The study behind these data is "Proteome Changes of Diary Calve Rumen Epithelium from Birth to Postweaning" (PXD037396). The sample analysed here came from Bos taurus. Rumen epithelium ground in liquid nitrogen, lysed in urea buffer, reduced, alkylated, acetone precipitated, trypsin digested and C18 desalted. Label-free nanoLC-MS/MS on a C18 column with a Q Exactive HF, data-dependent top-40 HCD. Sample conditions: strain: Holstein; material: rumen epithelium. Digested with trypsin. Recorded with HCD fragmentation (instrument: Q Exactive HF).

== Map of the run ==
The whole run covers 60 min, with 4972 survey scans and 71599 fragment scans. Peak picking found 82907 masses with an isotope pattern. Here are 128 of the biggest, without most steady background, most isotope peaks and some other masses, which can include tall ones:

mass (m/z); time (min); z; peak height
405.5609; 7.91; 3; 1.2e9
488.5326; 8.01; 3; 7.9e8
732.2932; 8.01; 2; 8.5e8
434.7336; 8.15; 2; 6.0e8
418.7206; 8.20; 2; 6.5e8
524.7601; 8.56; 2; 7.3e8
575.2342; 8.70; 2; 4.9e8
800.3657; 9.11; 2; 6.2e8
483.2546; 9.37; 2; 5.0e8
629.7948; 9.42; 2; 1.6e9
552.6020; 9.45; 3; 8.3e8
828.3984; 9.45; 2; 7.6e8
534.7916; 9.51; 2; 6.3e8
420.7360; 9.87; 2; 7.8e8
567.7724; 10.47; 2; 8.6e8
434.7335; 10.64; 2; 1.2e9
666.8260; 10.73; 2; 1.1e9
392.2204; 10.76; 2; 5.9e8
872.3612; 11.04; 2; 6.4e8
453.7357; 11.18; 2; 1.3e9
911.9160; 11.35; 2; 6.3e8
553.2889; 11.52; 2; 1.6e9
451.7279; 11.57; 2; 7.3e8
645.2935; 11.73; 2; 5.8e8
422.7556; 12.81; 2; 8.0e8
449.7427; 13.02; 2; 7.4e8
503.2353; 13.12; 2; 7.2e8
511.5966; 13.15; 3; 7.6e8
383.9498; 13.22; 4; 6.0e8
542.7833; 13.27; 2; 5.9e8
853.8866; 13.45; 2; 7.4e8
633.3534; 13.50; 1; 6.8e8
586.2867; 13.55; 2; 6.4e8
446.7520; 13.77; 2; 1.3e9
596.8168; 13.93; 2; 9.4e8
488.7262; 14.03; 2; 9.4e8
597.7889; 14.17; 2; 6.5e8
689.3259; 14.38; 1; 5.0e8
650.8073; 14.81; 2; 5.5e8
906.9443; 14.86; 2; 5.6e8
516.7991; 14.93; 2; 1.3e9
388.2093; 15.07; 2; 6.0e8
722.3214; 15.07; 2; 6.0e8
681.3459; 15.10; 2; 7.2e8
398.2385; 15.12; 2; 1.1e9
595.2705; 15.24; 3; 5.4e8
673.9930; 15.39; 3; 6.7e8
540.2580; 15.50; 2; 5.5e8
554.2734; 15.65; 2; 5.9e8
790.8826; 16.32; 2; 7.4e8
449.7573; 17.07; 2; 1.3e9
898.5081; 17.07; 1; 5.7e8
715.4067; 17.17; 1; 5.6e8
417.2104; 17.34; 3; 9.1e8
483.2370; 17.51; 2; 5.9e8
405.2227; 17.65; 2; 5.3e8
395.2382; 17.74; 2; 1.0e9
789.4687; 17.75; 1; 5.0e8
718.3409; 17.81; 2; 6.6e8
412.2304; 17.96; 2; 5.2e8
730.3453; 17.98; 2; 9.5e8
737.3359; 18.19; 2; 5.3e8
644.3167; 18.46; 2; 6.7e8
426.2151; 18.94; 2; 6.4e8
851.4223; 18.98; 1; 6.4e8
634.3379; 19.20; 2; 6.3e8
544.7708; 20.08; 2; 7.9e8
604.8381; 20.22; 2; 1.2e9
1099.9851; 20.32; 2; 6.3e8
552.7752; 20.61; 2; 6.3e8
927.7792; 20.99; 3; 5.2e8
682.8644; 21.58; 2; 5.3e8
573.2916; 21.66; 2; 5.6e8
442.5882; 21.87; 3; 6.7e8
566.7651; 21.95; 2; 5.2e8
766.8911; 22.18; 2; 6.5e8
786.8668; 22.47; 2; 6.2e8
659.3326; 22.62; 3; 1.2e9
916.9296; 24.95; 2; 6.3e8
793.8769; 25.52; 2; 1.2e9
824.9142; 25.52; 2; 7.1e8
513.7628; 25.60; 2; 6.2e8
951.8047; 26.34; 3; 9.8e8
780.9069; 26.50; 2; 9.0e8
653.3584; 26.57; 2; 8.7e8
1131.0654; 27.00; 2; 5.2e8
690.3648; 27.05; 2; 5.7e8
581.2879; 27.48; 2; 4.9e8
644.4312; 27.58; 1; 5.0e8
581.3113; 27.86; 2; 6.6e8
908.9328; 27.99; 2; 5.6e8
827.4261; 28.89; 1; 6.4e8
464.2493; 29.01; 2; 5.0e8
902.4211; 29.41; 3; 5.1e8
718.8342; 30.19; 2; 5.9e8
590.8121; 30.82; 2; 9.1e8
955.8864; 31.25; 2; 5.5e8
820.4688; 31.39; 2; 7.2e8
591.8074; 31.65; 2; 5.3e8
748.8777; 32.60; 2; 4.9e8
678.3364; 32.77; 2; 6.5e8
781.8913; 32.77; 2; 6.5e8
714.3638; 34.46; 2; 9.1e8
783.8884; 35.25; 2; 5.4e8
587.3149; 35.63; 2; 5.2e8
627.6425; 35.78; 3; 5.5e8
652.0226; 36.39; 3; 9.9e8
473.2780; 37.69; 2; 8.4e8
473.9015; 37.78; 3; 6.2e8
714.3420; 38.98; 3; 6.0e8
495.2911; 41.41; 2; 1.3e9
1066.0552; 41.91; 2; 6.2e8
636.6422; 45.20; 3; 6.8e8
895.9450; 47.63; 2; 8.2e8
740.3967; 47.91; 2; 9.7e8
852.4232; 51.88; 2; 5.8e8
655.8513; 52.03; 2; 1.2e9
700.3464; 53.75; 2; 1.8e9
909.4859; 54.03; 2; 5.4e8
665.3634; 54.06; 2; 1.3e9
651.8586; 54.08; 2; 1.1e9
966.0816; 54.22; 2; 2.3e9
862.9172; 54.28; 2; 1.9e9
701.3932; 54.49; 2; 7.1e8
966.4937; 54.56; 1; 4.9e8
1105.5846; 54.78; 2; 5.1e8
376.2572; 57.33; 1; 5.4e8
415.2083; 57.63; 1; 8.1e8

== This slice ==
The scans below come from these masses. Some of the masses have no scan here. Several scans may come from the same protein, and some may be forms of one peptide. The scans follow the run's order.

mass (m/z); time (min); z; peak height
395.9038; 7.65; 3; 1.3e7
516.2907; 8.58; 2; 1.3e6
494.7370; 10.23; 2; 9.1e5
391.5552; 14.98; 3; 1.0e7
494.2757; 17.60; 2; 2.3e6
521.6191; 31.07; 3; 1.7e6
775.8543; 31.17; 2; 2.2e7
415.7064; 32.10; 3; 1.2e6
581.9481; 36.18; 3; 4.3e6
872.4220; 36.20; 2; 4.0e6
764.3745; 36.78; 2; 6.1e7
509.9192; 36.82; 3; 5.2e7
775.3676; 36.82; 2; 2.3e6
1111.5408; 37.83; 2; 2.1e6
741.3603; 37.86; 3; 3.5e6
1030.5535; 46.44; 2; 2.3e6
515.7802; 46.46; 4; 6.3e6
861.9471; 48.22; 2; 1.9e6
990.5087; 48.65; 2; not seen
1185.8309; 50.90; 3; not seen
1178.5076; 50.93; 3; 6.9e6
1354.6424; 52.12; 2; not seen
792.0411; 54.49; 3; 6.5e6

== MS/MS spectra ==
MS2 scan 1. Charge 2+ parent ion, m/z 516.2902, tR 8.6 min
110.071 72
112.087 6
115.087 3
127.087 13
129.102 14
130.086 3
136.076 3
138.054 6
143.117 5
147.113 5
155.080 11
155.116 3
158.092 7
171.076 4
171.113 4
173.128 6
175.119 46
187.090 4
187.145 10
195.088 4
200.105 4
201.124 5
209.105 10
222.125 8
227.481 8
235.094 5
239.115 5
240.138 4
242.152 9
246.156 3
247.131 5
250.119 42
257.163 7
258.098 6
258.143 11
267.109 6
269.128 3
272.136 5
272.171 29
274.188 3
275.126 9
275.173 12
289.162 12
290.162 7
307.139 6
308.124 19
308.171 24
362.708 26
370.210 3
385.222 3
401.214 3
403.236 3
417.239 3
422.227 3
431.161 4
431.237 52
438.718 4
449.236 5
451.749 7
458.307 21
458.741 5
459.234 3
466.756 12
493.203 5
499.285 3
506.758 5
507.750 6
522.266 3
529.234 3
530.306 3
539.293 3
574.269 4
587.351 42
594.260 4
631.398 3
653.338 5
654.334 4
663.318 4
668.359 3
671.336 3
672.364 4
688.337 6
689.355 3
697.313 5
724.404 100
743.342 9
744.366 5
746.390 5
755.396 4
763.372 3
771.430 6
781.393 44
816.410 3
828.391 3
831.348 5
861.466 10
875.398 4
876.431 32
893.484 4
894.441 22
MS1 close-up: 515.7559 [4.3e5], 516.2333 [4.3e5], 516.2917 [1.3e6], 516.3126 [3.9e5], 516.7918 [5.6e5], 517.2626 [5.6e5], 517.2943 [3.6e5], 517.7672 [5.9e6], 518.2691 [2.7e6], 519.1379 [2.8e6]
Candidate: VAHHEGLIR
Assignment confidence: 99%
Protein: Switch-associated protein 70 (SWAP70, P0C1G6)
Fragment assignments: [(175.119, "y1"), (458.307, "y4"), (587.351, "y5"), (724.404, "y6"), (362.708, "y6^2"), (861.466, "y7"), (431.237, "y7^2"), (466.756, "y8^2"), (171.113, "b2"), (308.171, "b3"), (574.269, "b5"), (158.092, "y1-17"), (422.227, "y7-18^2"), (290.162, "b3-18"), (143.117, "a2"), (209.105, "int(AH)"), (239.115, "int(HE-28)"), (247.131, "int(HH-28)"), (267.109, "int(HE)"), (275.126, "int(HH)"), (110.071, "imm. H"), (112.087, "imm. R-17")]

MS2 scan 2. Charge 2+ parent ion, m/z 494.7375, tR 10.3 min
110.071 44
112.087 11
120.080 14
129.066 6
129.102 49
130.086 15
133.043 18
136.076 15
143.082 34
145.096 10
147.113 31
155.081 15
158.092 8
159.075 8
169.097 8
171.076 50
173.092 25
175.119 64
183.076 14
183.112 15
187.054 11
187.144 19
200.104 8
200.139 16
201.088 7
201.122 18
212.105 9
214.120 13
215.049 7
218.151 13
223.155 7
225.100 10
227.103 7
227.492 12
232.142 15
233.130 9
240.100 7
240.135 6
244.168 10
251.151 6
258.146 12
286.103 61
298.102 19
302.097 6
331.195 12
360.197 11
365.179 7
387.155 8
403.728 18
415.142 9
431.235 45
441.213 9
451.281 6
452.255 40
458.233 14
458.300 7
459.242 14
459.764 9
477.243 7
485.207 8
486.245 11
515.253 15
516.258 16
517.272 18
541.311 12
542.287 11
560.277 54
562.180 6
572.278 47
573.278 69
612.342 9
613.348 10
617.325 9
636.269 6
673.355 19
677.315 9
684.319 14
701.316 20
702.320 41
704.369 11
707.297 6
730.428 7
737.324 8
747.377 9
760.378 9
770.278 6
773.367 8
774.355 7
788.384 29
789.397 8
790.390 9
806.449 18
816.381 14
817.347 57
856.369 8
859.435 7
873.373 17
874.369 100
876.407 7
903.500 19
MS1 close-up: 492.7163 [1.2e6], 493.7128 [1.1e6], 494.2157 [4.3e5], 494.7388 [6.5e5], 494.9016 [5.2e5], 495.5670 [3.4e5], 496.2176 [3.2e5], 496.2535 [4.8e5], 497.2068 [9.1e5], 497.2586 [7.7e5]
Candidate: EADLEAQGR
Assignment confidence: 99%
Protein: Transmembrane protein 119 (TMEM119, A0ABI0P505)
Fragment assignments: [(175.119, "y1"), (232.142, "y2"), (360.197, "y3"), (431.235, "y4"), (560.277, "y5"), (673.355, "y6"), (788.384, "y7"), (859.435, "y8"), (201.088, "b2"), (158.092, "y1-17"), (183.076, "b2-18"), (298.102, "b3-18"), (173.092, "a2"), (112.087, "imm. R-17")]

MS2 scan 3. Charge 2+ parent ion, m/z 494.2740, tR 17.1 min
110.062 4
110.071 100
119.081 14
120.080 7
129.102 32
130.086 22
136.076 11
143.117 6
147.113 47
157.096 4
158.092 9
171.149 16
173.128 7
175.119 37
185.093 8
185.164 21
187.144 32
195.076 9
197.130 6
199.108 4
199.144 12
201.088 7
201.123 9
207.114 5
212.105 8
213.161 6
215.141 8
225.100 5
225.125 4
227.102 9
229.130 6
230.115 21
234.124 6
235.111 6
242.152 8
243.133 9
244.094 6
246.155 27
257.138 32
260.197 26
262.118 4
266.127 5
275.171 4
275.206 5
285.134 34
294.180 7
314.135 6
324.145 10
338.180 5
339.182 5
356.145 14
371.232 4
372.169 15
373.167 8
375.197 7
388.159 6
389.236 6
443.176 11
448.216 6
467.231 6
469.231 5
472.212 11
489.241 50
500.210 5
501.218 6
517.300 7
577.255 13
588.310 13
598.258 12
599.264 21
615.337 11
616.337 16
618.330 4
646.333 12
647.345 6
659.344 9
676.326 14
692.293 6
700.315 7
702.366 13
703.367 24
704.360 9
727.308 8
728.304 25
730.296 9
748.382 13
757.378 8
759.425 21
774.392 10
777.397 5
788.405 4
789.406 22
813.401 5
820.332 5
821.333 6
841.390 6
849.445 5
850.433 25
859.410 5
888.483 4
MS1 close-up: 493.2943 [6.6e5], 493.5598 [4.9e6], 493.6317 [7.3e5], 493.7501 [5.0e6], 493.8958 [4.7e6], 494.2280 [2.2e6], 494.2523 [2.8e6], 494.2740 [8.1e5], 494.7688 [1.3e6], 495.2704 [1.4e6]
Candidate: VVLVEGSER
Assignment confidence: 90%
Protein: Protoporphyrinogen oxidase (PPOX, P56602)
Fragment assignments: [(175.119, "y1"), (448.216, "y4"), (577.255, "y5"), (676.326, "y6"), (789.406, "y7"), (888.483, "y8"), (199.144, "b2"), (158.092, "y1-17"), (171.149, "a2")]

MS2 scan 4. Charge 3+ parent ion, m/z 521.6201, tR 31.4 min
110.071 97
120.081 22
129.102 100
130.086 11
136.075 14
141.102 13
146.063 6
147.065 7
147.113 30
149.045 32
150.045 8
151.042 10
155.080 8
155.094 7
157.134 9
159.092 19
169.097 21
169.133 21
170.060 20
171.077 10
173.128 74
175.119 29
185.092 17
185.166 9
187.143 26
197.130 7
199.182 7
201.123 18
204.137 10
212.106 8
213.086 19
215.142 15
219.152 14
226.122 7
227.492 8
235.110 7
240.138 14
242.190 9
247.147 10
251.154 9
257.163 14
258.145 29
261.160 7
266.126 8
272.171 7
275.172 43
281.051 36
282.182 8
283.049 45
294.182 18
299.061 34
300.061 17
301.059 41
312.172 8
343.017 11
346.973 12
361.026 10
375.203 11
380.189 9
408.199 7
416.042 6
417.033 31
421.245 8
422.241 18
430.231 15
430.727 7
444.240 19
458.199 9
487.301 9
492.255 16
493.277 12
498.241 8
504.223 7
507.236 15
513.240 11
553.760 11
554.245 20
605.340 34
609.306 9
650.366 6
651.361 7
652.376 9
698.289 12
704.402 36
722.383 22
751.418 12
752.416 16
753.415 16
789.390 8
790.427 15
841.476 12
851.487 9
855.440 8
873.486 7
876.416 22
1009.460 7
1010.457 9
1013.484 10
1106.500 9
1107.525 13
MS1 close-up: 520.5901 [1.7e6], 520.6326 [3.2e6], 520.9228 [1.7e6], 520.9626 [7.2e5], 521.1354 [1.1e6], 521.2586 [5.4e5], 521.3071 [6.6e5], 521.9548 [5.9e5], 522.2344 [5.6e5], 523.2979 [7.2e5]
Candidate: HQTLELHVLYGPR
Assignment confidence: 99%
Protein: Intercellular adhesion molecule 1 (ICAM1, Q95132)
Fragment assignments: [(175.119, "y1"), (272.171, "y2"), (492.255, "y4"), (605.340, "y5"), (704.402, "y6"), (841.476, "y7"), (421.245, "y7^2"), (266.126, "b2"), (609.306, "b5"), (722.383, "b6"), (430.231, "b7^2"), (312.172, "y3-17"), (110.071, "imm. H"), (136.075, "imm. Y")]

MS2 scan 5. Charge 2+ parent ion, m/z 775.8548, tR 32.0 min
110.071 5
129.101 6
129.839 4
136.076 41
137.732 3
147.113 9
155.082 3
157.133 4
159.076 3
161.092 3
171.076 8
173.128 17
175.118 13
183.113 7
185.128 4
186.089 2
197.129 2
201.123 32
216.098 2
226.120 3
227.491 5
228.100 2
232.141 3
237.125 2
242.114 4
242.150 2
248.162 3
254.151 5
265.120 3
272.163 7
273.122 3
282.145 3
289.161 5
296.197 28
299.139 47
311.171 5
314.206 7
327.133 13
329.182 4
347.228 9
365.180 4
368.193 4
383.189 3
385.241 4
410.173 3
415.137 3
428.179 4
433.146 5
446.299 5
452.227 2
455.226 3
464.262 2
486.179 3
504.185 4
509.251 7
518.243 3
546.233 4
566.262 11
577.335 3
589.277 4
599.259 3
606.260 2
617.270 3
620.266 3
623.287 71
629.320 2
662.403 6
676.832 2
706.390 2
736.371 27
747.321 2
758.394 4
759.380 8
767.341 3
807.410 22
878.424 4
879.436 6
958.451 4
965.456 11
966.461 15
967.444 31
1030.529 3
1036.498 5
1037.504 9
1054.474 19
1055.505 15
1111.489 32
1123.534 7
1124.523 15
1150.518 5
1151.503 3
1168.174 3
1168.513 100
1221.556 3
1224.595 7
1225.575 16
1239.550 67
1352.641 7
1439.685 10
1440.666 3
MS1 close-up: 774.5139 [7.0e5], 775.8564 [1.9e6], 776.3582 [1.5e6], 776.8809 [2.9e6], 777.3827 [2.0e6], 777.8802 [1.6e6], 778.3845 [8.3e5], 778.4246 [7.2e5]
Candidate: YYTSASGDEMVSLK
Assignment confidence: 99%
Protein: Heat shock protein HSP 90-alpha (HSP90AA1, Q76LV2)
Fragment assignments: [(147.113, "y1"), (347.228, "y3"), (446.299, "y4"), (577.335, "y5"), (706.390, "y6"), (878.424, "y8"), (965.456, "y9"), (1036.498, "y10"), (1123.534, "y11"), (1224.595, "y12"), (327.133, "b2"), (428.179, "b3"), (129.101, "y1-18"), (410.173, "b3-18"), (299.139, "a2"), (767.341, "p-17^2"), (136.076, "imm. Y")]

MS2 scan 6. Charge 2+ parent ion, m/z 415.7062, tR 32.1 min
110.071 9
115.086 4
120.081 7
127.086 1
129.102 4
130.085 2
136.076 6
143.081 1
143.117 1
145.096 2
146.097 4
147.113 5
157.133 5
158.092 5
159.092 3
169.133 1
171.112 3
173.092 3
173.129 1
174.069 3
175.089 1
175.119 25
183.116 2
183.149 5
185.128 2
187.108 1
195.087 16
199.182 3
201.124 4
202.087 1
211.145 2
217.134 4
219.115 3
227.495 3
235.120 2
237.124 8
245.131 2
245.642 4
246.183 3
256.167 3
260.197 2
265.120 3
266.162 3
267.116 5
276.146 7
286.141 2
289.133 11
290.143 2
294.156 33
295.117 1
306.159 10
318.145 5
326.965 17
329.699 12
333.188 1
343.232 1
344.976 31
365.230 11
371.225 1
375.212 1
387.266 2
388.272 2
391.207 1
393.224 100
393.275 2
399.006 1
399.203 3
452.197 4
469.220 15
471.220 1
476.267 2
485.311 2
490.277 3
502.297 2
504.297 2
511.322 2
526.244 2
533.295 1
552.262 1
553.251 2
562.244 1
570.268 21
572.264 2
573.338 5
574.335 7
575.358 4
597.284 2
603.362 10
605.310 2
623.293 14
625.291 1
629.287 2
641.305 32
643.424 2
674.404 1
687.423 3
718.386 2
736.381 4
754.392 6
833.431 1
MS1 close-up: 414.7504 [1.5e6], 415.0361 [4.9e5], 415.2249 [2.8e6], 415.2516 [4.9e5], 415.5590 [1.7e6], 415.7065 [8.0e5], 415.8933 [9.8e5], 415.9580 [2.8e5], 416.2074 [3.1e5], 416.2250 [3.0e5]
Candidate: no confident match

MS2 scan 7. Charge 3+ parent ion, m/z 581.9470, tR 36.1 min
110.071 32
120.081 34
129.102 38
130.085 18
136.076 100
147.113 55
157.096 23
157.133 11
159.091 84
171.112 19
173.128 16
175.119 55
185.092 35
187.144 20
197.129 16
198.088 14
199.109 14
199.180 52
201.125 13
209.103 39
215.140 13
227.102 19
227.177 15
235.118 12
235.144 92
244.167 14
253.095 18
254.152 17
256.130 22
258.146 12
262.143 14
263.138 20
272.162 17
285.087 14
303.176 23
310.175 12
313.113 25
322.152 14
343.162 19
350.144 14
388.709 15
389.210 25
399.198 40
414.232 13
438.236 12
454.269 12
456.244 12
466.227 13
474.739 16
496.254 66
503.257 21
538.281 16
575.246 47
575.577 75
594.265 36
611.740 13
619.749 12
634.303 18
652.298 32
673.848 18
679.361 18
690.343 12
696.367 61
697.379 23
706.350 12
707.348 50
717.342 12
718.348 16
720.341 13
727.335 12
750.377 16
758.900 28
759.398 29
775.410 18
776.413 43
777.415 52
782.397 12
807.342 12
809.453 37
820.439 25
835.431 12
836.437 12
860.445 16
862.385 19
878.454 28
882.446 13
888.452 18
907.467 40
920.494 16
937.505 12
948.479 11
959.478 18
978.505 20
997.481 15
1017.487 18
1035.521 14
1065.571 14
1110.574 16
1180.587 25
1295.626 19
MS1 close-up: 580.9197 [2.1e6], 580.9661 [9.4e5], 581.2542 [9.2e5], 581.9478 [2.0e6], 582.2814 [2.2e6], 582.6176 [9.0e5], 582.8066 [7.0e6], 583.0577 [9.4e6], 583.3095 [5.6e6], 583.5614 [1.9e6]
Candidate: VYWDN[Deamidated]GAQIISPHDK
Assignment confidence: 98%
Protein: PGM2 protein (PGM2, A6QQ11)
Fragment assignments: [(147.113, "y1"), (262.143, "y2"), (399.198, "y3"), (496.254, "y4"), (696.367, "y6"), (809.453, "y7"), (937.505, "y8"), (1065.571, "y10"), (1180.587, "y11"), (1295.626, "y12"), (263.138, "b2"), (807.342, "b7"), (129.102, "y1-18"), (130.085, "y1-17"), (920.494, "y8-17"), (235.144, "a2"), (322.152, "int(SPH)"), (350.144, "int(PHD)"), (110.071, "imm. H"), (136.076, "imm. Y"), (159.091, "imm. W")]

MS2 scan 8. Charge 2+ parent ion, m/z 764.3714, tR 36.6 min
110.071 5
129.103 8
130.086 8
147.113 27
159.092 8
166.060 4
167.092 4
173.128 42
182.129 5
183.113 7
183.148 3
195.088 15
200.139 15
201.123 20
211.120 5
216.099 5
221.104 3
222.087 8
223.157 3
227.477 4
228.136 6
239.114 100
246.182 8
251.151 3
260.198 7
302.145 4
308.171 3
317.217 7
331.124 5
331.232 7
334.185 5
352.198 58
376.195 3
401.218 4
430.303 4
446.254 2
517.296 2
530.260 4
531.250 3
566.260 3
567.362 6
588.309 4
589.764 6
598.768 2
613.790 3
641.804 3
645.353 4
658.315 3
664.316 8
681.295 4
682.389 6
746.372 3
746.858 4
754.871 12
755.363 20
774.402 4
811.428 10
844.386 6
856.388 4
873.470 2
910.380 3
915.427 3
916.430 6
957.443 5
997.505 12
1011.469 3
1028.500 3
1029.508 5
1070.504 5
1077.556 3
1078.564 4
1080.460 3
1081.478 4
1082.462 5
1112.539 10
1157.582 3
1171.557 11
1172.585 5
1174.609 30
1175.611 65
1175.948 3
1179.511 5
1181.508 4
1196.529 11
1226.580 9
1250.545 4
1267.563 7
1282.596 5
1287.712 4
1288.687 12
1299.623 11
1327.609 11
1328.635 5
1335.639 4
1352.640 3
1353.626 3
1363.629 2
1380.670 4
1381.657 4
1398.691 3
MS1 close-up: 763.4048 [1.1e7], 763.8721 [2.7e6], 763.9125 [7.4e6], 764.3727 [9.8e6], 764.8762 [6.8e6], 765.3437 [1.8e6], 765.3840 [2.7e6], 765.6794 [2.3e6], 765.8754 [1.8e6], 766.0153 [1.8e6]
Candidate: SLTNDWEDHLAVK
Assignment confidence: 99%
Protein: Heat shock protein HSP 90-alpha (HSP90AA1, Q76LV2) (or a close relative)
Fragment assignments: [(147.113, "y1"), (246.182, "y2"), (317.217, "y3"), (430.303, "y4"), (567.362, "y5"), (682.389, "y6"), (811.428, "y7"), (997.505, "y8"), (1112.539, "y9"), (1226.580, "y10"), (613.790, "y10^2"), (1327.609, "y11"), (664.316, "y11^2"), (201.123, "b2"), (531.250, "b5"), (1381.657, "b12"), (129.103, "y1-18"), (130.086, "y1-17"), (183.113, "b2-18"), (1363.629, "b12-18"), (173.128, "a2"), (755.363, "p-18^2"), (331.124, "int(TND)"), (110.071, "imm. H"), (159.092, "imm. W")]
Likely interfering peptide: THLPGFVEQADALK, 2+, precursor 763.41. Ions: b2 239.114, y2 260.198, y3 331.232, b3 352.198, y5 517.296, y6 645.353, y7 774.402, y8 873.470, y10 1077.556, y11 1174.609

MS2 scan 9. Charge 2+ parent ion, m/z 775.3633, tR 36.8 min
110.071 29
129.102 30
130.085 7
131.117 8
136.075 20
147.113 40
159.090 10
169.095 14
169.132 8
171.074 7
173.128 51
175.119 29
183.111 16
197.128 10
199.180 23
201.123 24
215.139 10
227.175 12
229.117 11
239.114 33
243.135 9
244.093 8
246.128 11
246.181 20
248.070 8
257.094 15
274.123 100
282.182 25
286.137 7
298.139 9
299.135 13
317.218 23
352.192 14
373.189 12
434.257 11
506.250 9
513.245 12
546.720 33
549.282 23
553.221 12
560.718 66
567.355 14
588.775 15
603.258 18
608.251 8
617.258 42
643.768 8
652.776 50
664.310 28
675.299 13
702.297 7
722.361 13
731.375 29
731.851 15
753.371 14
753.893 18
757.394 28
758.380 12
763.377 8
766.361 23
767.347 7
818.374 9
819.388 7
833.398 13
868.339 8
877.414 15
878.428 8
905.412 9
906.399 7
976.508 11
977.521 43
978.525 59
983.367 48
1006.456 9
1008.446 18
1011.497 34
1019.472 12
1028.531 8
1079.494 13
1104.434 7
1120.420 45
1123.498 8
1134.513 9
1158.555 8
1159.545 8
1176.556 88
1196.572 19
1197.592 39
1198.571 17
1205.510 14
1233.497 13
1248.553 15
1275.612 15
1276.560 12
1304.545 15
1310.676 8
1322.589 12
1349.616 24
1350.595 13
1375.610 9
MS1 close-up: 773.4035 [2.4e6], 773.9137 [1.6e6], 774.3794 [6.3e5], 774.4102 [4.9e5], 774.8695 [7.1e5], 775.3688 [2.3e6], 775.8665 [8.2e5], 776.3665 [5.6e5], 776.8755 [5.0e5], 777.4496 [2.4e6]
Relative to scan 8, this peptide measures about 21.98 Da heavier. Recurring here: that scan's b2, y1, y2, y3 and y5. Moved by the same mass: scan 8's y7 to 833.398, y8 to 1019.472, y9 to 1134.513, y10 to 1248.553, y11 to 1349.616.
Candidate: SLTNDWEDHLAVK plus a sodium ion in place of a proton (+21.982 Da), site not determined
Assignment confidence: 90%
Protein: Heat shock protein HSP 90-alpha (HSP90AA1, Q76LV2) (or a close relative)
Fragment assignments: [(147.113, "y1"), (246.181, "y2"), (317.218, "y3"), (567.355, "y5"), (833.398, "y7"), (1019.472, "y8"), (1134.513, "y9"), (1248.553, "y10"), (1349.616, "y11"), (675.299, "y11^2"), (731.851, "y12^2"), (201.123, "b2"), (868.339, "b7"), (983.367, "b8"), (1120.420, "b9"), (560.718, "b9^2"), (1233.497, "b10"), (617.258, "b10^2"), (1304.545, "b11"), (652.776, "b11^2"), (702.297, "b12^2"), (129.102, "y1-18"), (130.085, "y1-17"), (183.111, "b2-18"), (608.251, "b10-18^2"), (643.768, "b11-18^2"), (173.128, "a2"), (1205.510, "a10"), (766.361, "p-18^2"), (110.071, "imm. H"), (159.090, "imm. W")]

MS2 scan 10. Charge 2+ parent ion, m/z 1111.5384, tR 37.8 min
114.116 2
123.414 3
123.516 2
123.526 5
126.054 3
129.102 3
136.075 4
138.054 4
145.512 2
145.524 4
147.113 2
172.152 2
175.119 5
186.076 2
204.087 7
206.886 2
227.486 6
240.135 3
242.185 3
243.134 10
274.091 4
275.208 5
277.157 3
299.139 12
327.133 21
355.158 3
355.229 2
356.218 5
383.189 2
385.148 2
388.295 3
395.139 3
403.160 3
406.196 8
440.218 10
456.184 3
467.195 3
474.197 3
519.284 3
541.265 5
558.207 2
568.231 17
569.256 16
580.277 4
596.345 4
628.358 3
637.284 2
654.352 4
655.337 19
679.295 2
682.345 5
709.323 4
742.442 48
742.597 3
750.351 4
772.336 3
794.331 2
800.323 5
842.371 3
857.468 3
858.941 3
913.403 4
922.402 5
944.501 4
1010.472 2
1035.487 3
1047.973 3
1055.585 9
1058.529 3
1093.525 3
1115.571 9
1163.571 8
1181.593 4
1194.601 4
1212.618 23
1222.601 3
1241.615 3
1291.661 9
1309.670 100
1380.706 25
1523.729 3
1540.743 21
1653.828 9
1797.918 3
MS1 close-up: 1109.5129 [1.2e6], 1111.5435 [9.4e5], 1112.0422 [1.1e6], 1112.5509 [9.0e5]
Candidate: YYLELC[Carbamidomethyl]APPGNSDPEQLKK
Assignment confidence: 99%
Protein: PGM2 protein (PGM2, A6QQ11)
Fragment assignments: [(147.113, "y1"), (275.208, "y2"), (388.295, "y3"), (742.442, "y6"), (857.468, "y7"), (944.501, "y8"), (1058.529, "y9"), (1115.571, "y10"), (1212.618, "y11"), (1309.670, "y12"), (655.337, "y12^2"), (1380.706, "y13"), (1540.743, "y14"), (1653.828, "y15"), (327.133, "b2"), (440.218, "b3"), (569.256, "b4"), (682.345, "b5"), (842.371, "b6"), (913.403, "b7"), (1010.472, "b8"), (129.102, "y1-18"), (628.358, "y5-17"), (1194.601, "y11-18"), (1291.661, "y12-18"), (1523.729, "y14-17"), (299.139, "a2"), (541.265, "a4"), (654.352, "a5"), (242.185, "int(LK)"), (243.134, "int(LE)"), (355.158, "int(PEQ)"), (356.218, "int(LEL)"), (406.196, "int(YLE)"), (474.197, "int(ELC[Carbamidomethyl]A)"), (568.231, "int(PPGNSD)"), (136.075, "imm. Y")]

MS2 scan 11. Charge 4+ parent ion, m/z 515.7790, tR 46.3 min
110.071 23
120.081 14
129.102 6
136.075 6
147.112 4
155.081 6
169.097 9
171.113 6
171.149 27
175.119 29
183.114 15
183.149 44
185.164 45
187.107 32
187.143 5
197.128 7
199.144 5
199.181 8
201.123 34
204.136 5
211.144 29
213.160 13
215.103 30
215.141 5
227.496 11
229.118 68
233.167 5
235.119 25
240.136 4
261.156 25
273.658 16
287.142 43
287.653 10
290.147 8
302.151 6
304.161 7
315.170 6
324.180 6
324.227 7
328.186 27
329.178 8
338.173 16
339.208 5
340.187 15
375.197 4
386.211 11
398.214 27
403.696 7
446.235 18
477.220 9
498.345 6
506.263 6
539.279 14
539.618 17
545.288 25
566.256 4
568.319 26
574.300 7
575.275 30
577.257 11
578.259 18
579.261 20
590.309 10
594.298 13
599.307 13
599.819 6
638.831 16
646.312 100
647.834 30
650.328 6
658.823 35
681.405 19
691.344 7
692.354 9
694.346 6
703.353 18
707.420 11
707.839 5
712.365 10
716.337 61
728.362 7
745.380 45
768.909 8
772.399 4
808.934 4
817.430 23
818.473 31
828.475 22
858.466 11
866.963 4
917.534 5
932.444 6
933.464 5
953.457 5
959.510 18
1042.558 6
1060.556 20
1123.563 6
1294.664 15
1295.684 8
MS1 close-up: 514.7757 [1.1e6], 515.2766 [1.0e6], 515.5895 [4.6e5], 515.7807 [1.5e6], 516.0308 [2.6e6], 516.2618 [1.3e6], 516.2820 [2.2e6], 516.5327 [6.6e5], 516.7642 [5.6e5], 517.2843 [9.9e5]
Candidate: IDVVPIEPHTMFLGIHGGK
Assignment confidence: 99%
Protein: Interleukin-1 receptor antagonist protein (IL1RN, O77482)
Fragment assignments: [(147.112, "y1"), (204.136, "y2"), (261.156, "y3"), (398.214, "y4"), (568.319, "y6"), (681.405, "y7"), (828.475, "y8"), (959.510, "y9"), (1060.556, "y10"), (599.307, "y11^2"), (1294.664, "y12"), (647.834, "y12^2"), (712.365, "y13^2"), (768.909, "y14^2"), (817.430, "y15^2"), (545.288, "y15^3"), (866.963, "y16^2"), (229.118, "b2"), (328.186, "b3"), (129.102, "y1-18"), (187.107, "y2-17"), (1042.558, "y10-18"), (590.309, "y11-18^2"), (638.831, "y12-18^2"), (703.353, "y13-18^2"), (858.466, "y16-17^2"), (201.123, "a2"), (340.187, "int(PIE)"), (574.300, "int(PIEPH)"), (110.071, "imm. H"), (120.081, "imm. F")]

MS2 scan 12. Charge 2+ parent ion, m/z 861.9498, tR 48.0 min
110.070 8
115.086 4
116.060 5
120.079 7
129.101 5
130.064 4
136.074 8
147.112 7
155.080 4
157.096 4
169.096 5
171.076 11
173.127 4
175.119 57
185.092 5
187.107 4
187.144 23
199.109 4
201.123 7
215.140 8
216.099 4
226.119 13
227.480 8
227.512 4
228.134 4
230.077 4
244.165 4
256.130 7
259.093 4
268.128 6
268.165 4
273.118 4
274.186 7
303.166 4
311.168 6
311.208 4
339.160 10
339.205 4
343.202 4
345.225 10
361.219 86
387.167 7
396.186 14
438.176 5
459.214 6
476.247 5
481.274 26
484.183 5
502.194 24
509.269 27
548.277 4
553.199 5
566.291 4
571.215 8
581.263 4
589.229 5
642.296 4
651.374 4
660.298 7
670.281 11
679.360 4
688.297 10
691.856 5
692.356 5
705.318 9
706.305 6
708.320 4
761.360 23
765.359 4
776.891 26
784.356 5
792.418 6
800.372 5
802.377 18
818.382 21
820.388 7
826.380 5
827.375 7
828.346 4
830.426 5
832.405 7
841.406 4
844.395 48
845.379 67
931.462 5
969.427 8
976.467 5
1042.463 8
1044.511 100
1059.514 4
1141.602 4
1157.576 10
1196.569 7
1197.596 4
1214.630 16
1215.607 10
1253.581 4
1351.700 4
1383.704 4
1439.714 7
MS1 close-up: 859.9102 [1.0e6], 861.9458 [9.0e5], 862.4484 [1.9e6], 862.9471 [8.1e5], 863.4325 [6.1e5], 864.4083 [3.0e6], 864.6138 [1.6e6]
Candidate: GLP[Oxidation]GPAGLP[Oxidation]GIP[Oxidation]GMDGIR
Assignment confidence: 60%
Other possibilities: GLP[Oxidation]GPAGLP[Oxidation]GIPGM[Oxidation]DGIR [10%]
The doubt is over which residue is modified.
Protein: Collagen type V alpha 3 chain (COL5A3, F1MJQ6), if the peptide is right
Fragment assignments, taking the likeliest candidate: [(175.119, "y1"), (345.225, "y3"), (761.360, "y7"), (931.462, "y9"), (1044.511, "y10"), (691.856, "y14^2"), (1439.714, "y15"), (776.891, "y16^2"), (509.269, "b6"), (566.291, "b7"), (792.418, "b9"), (1197.596, "y12-17"), (548.277, "b7-18"), (481.274, "a6"), (226.119, "int(GPA)"), (268.128, "int(P[Oxidation]GP)"), (396.186, "int(P[Oxidation]GPAG)"), (692.356, "y14^2 isotope")]

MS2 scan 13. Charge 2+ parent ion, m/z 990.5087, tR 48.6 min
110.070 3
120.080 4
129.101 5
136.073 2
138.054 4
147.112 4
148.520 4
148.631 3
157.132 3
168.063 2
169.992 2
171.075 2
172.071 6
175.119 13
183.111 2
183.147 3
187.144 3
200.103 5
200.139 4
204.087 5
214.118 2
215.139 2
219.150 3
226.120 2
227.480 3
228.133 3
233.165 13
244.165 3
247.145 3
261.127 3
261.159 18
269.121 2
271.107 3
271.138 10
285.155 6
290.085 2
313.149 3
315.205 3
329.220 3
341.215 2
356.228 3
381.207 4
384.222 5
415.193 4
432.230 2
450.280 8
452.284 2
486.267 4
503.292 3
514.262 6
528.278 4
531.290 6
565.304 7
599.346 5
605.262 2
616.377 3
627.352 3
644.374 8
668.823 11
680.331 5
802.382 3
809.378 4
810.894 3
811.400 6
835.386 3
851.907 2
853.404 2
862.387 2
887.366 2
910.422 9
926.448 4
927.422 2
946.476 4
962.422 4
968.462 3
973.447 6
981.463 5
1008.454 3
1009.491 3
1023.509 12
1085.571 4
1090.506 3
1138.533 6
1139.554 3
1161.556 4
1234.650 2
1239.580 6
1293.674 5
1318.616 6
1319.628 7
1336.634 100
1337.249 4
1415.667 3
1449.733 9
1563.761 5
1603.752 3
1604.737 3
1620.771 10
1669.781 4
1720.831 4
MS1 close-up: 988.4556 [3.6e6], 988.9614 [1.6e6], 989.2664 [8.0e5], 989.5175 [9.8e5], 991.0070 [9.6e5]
Candidate: LFVGNLPTDITEDDFKR
Assignment confidence: 99%
Protein: Paraspeckle component 1 (PSPC1, Q1LZD9)
Fragment assignments: [(175.119, "y1"), (450.280, "y3"), (565.304, "y4"), (680.331, "y5"), (809.378, "y6"), (910.422, "y7"), (1023.509, "y8"), (1138.533, "y9"), (1239.580, "y10"), (1336.634, "y11"), (668.823, "y11^2"), (1563.761, "y13"), (1620.771, "y14"), (810.894, "y14^2"), (261.159, "b2"), (531.290, "b5"), (644.374, "b6"), (1318.616, "y11-18"), (1603.752, "y14-17"), (802.382, "y14-17^2"), (851.907, "y15-17^2"), (514.262, "b5-17"), (627.352, "b6-17"), (233.165, "a2"), (503.292, "a5"), (616.377, "a6"), (172.071, "int(GN)"), (187.144, "int(IT-28)"), (200.139, "int(NL-28)"), (215.139, "int(IT)"), (219.150, "int(FV-28)"), (228.133, "int(NL)"), (247.145, "int(FV)"), (271.138, "int(VGN)"), (285.155, "int(GNL)"), (384.222, "int(VGNL)"), (120.080, "imm. F"), (811.400, "y14^2 isotope"), (1319.628, "y11-18 isotope")]

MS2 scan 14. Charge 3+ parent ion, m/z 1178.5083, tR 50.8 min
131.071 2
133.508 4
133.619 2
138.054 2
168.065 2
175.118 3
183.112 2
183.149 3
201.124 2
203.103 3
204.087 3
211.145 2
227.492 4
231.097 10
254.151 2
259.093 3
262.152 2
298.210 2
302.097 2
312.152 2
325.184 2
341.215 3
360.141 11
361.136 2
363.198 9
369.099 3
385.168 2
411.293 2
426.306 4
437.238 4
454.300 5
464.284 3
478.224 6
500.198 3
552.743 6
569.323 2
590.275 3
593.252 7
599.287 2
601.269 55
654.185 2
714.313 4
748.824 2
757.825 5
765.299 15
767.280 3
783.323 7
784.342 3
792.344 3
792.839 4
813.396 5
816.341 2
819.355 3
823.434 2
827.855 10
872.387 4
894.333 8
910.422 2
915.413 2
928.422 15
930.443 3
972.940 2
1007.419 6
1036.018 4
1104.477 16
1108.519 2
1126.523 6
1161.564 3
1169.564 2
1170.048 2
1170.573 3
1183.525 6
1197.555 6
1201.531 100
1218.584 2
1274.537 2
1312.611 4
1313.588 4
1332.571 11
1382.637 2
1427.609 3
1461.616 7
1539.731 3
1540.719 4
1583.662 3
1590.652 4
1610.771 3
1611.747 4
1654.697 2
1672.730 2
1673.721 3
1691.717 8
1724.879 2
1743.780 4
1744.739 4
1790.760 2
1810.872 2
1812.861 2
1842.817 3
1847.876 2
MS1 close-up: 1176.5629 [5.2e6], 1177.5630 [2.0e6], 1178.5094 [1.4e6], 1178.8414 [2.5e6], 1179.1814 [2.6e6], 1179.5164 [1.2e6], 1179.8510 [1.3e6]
Candidate: LGLGIDEDDPTADDSSAAVTEEMPPLEGDDDTSR
Assignment confidence: 99%
Protein: Heat shock protein HSP 90-alpha (HSP90AA1, Q76LV2)
Fragment assignments: [(175.118, "y1"), (262.152, "y2"), (363.198, "y3"), (478.224, "y4"), (593.252, "y5"), (765.299, "y7"), (894.333, "y8"), (1007.419, "y9"), (1104.477, "y10"), (552.743, "y10^2"), (1201.531, "y11"), (601.269, "y11^2"), (1332.571, "y12"), (1461.616, "y13"), (1590.652, "y14"), (1691.717, "y15"), (1790.760, "y16"), (341.215, "b4"), (454.300, "b5"), (569.323, "b6"), (813.396, "b8"), (928.422, "b9"), (1126.523, "b11"), (1197.555, "b12"), (1427.609, "b14"), (1672.730, "b17"), (1842.817, "b19"), (1183.525, "y11-18"), (910.422, "b9-18"), (1108.519, "b11-18"), (1583.662, "b16-18"), (1654.697, "b17-18"), (426.306, "a5"), (1169.564, "a12"), (183.112, "int(VT-18)"), (183.149, "int(PL-28)"), (201.124, "int(VT)"), (203.103, "int(TE-28)"), (211.145, "int(PL)"), (231.097, "int(TE)"), (259.093, "int(EE)"), (302.097, "int(ADD)"), (360.141, "int(TEE)"), (361.136, "int(DSSA)"), (385.168, "int(DPTA)"), (437.238, "int(PPLE)"), (500.198, "int(PTADD)"), (1673.721, "b17 isotope")]

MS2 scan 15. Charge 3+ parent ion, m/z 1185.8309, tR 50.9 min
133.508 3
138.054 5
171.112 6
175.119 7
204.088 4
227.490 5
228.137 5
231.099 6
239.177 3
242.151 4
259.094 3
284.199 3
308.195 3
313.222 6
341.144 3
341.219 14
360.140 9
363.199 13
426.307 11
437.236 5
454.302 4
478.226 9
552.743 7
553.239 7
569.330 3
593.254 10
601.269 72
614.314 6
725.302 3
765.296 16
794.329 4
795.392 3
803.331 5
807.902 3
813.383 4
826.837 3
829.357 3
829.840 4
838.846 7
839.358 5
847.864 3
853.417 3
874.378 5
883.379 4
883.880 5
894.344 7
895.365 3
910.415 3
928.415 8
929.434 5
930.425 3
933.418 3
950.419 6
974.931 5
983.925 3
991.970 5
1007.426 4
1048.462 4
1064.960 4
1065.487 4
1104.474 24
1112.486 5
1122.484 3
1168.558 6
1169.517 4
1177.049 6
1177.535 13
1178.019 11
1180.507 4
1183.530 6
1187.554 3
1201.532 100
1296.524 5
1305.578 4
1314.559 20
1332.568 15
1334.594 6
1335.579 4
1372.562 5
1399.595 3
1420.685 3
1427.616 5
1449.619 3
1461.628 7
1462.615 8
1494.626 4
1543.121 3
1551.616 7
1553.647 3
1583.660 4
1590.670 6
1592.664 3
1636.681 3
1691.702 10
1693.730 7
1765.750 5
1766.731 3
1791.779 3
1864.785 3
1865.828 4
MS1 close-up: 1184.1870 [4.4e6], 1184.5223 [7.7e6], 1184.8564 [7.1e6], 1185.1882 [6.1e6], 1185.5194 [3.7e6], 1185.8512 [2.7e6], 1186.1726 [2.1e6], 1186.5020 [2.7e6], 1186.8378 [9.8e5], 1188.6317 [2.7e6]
Relative to scan 14, this peptide measures about 21.97 Da heavier. Recurring here: that scan's y10, y10^2, y11, y11^2, y12, y13, y14 and y15. Moved by the same mass: scan 14's b19 to 1864.785.
Candidate: LGLGIDEDDPTADDSSAAVTEEMPPLEGDDDTSR plus a sodium ion in place of a proton (+21.982 Da), site not determined
Assignment confidence: 90%
Protein: Heat shock protein HSP 90-alpha (HSP90AA1, Q76LV2)
Fragment assignments: [(175.119, "y1"), (363.199, "y3"), (478.226, "y4"), (593.254, "y5"), (765.296, "y7"), (894.344, "y8"), (1007.426, "y9"), (1104.474, "y10"), (552.743, "y10^2"), (1201.532, "y11"), (601.269, "y11^2"), (1332.568, "y12"), (1461.628, "y13"), (1590.670, "y14"), (1691.702, "y15"), (1122.484, "y21^2"), (1314.559, "y25^2"), (1551.616, "y29^2"), (1636.681, "y31^2"), (171.112, "b2"), (284.199, "b3"), (341.219, "b4"), (454.302, "b5"), (569.330, "b6"), (813.383, "b8"), (928.415, "b9"), (1449.619, "b14"), (1765.750, "b18"), (1864.785, "b19"), (231.099, "y4-17^2"), (1183.530, "y11-18"), (1543.121, "y29-17^2"), (795.392, "b8-18"), (910.415, "b9-18"), (313.222, "a4"), (426.307, "a5"), (228.137, "int(GLG)"), (242.151, "int(AAV)"), (259.094, "int(EE)"), (308.195, "int(PPL)"), (360.140, "int(TEE)"), (437.236, "int(PPLE)")]

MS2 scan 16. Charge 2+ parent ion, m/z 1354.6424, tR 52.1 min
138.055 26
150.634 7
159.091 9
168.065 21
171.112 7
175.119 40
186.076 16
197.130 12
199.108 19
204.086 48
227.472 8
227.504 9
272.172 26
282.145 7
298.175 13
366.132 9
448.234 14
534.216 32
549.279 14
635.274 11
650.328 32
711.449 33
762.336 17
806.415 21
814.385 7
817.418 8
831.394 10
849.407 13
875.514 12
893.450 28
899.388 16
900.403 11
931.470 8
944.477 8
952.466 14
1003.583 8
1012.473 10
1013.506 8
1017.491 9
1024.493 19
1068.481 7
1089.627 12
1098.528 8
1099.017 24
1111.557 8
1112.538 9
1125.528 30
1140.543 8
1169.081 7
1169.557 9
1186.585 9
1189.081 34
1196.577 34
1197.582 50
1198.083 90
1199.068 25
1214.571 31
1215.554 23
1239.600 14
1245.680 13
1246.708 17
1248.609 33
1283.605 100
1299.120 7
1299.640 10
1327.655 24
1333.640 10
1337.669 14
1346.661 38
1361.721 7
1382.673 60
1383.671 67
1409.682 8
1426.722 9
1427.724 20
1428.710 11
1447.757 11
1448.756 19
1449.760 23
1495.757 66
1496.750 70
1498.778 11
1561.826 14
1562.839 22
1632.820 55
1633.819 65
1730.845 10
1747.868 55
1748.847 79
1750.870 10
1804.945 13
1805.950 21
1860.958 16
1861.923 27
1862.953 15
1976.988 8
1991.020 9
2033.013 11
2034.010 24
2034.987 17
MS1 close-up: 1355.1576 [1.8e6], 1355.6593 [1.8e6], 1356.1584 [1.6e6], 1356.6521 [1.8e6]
Candidate: SGLDWC[Carbamidomethyl]NAGWLSDGSVQ[Deamidated]YPITKPR
Assignment confidence: 40%
Other possibilities: ASRMEPVNSNAM[Oxidation]GRPGTDYNASLPR as its M+1 isotope [5%]
The fragments do not clearly separate these candidates.
Protein: Hyaluronan and proteoglycan link protein 1 (HAPLN1, P55252), if the peptide is right
Fragment assignments, taking the likeliest candidate: [(175.119, "y1"), (272.172, "y2"), (711.449, "y6"), (1361.721, "y12"), (1448.756, "y13"), (1561.826, "y14"), (1747.868, "y15"), (1804.945, "y16"), (1730.845, "y15-17"), (159.091, "imm. W"), (1449.760, "y13 isotope"), (1562.839, "y14 isotope"), (1805.950, "y16 isotope")]

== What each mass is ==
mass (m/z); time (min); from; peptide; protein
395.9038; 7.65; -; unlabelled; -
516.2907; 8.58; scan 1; VAHHEGLIR; SWAP70
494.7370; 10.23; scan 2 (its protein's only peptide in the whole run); EADLEAQGR; TMEM119 (rests on one peptide)
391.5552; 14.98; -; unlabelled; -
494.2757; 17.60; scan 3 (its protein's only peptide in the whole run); VVLVEGSER; PPOX (rests on one peptide)
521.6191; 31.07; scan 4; HQTLELHVLYGPR; ICAM1
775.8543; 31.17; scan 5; YYTSASGDEMVSLK; HSP90AA1
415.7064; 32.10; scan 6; unlabelled; -
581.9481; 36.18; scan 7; VYWDN[Deamidated]GAQIISPHDK; PGM2
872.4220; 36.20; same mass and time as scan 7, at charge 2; VYWDN[Deamidated]GAQIISPHDK; PGM2
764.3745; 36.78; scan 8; SLTNDWEDHLAVK; HSP90AA1 (or a close relative)
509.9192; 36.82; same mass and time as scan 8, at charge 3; SLTNDWEDHLAVK; HSP90AA1 (or a close relative)
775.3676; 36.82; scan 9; SLTNDWEDHLAVK plus a sodium ion in place of a proton (+21.982 Da), site not determined; HSP90AA1 (or a close relative)
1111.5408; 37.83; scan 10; YYLELC[Carbamidomethyl]APPGNSDPEQLKK; PGM2
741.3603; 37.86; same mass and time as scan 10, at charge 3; YYLELC[Carbamidomethyl]APPGNSDPEQLKK; PGM2
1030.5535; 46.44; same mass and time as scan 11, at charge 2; IDVVPIEPHTMFLGIHGGK; IL1RN
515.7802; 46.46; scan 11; IDVVPIEPHTMFLGIHGGK; IL1RN
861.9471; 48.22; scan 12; GLP[Oxidation]GPAGLP[Oxidation]GIP[Oxidation]GMDGIR (uncertain); COL5A3, if the peptide is right
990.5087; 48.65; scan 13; LFVGNLPTDITEDDFKR; PSPC1
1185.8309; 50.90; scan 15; LGLGIDEDDPTADDSSAAVTEEMPPLEGDDDTSR + a sodium ion in place of a proton (+21.982 Da) (site open); HSP90AA1
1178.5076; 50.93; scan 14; LGLGIDEDDPTADDSSAAVTEEMPPLEGDDDTSR; HSP90AA1
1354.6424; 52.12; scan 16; SGLDWC[Carbamidomethyl]NAGWLSDGSVQ[Deamidated]YPITKPR (only a guess); HAPLN1, if the peptide is right
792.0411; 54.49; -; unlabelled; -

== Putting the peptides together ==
- Scans 5, 8, 9, 14 and 15: 3 peptides of Heat shock protein HSP 90-alpha (HSP90AA1, Q76LV2). These scans cover residues 316-328, 466-479 and 695-728 of its 733 residues. 1 of the peptides could also come from a close relative.
- Scans 7 and 10: 2 peptides of PGM2 protein (PGM2, A6QQ11). These scans cover residues 191-205 and 583-601 of its 627 residues.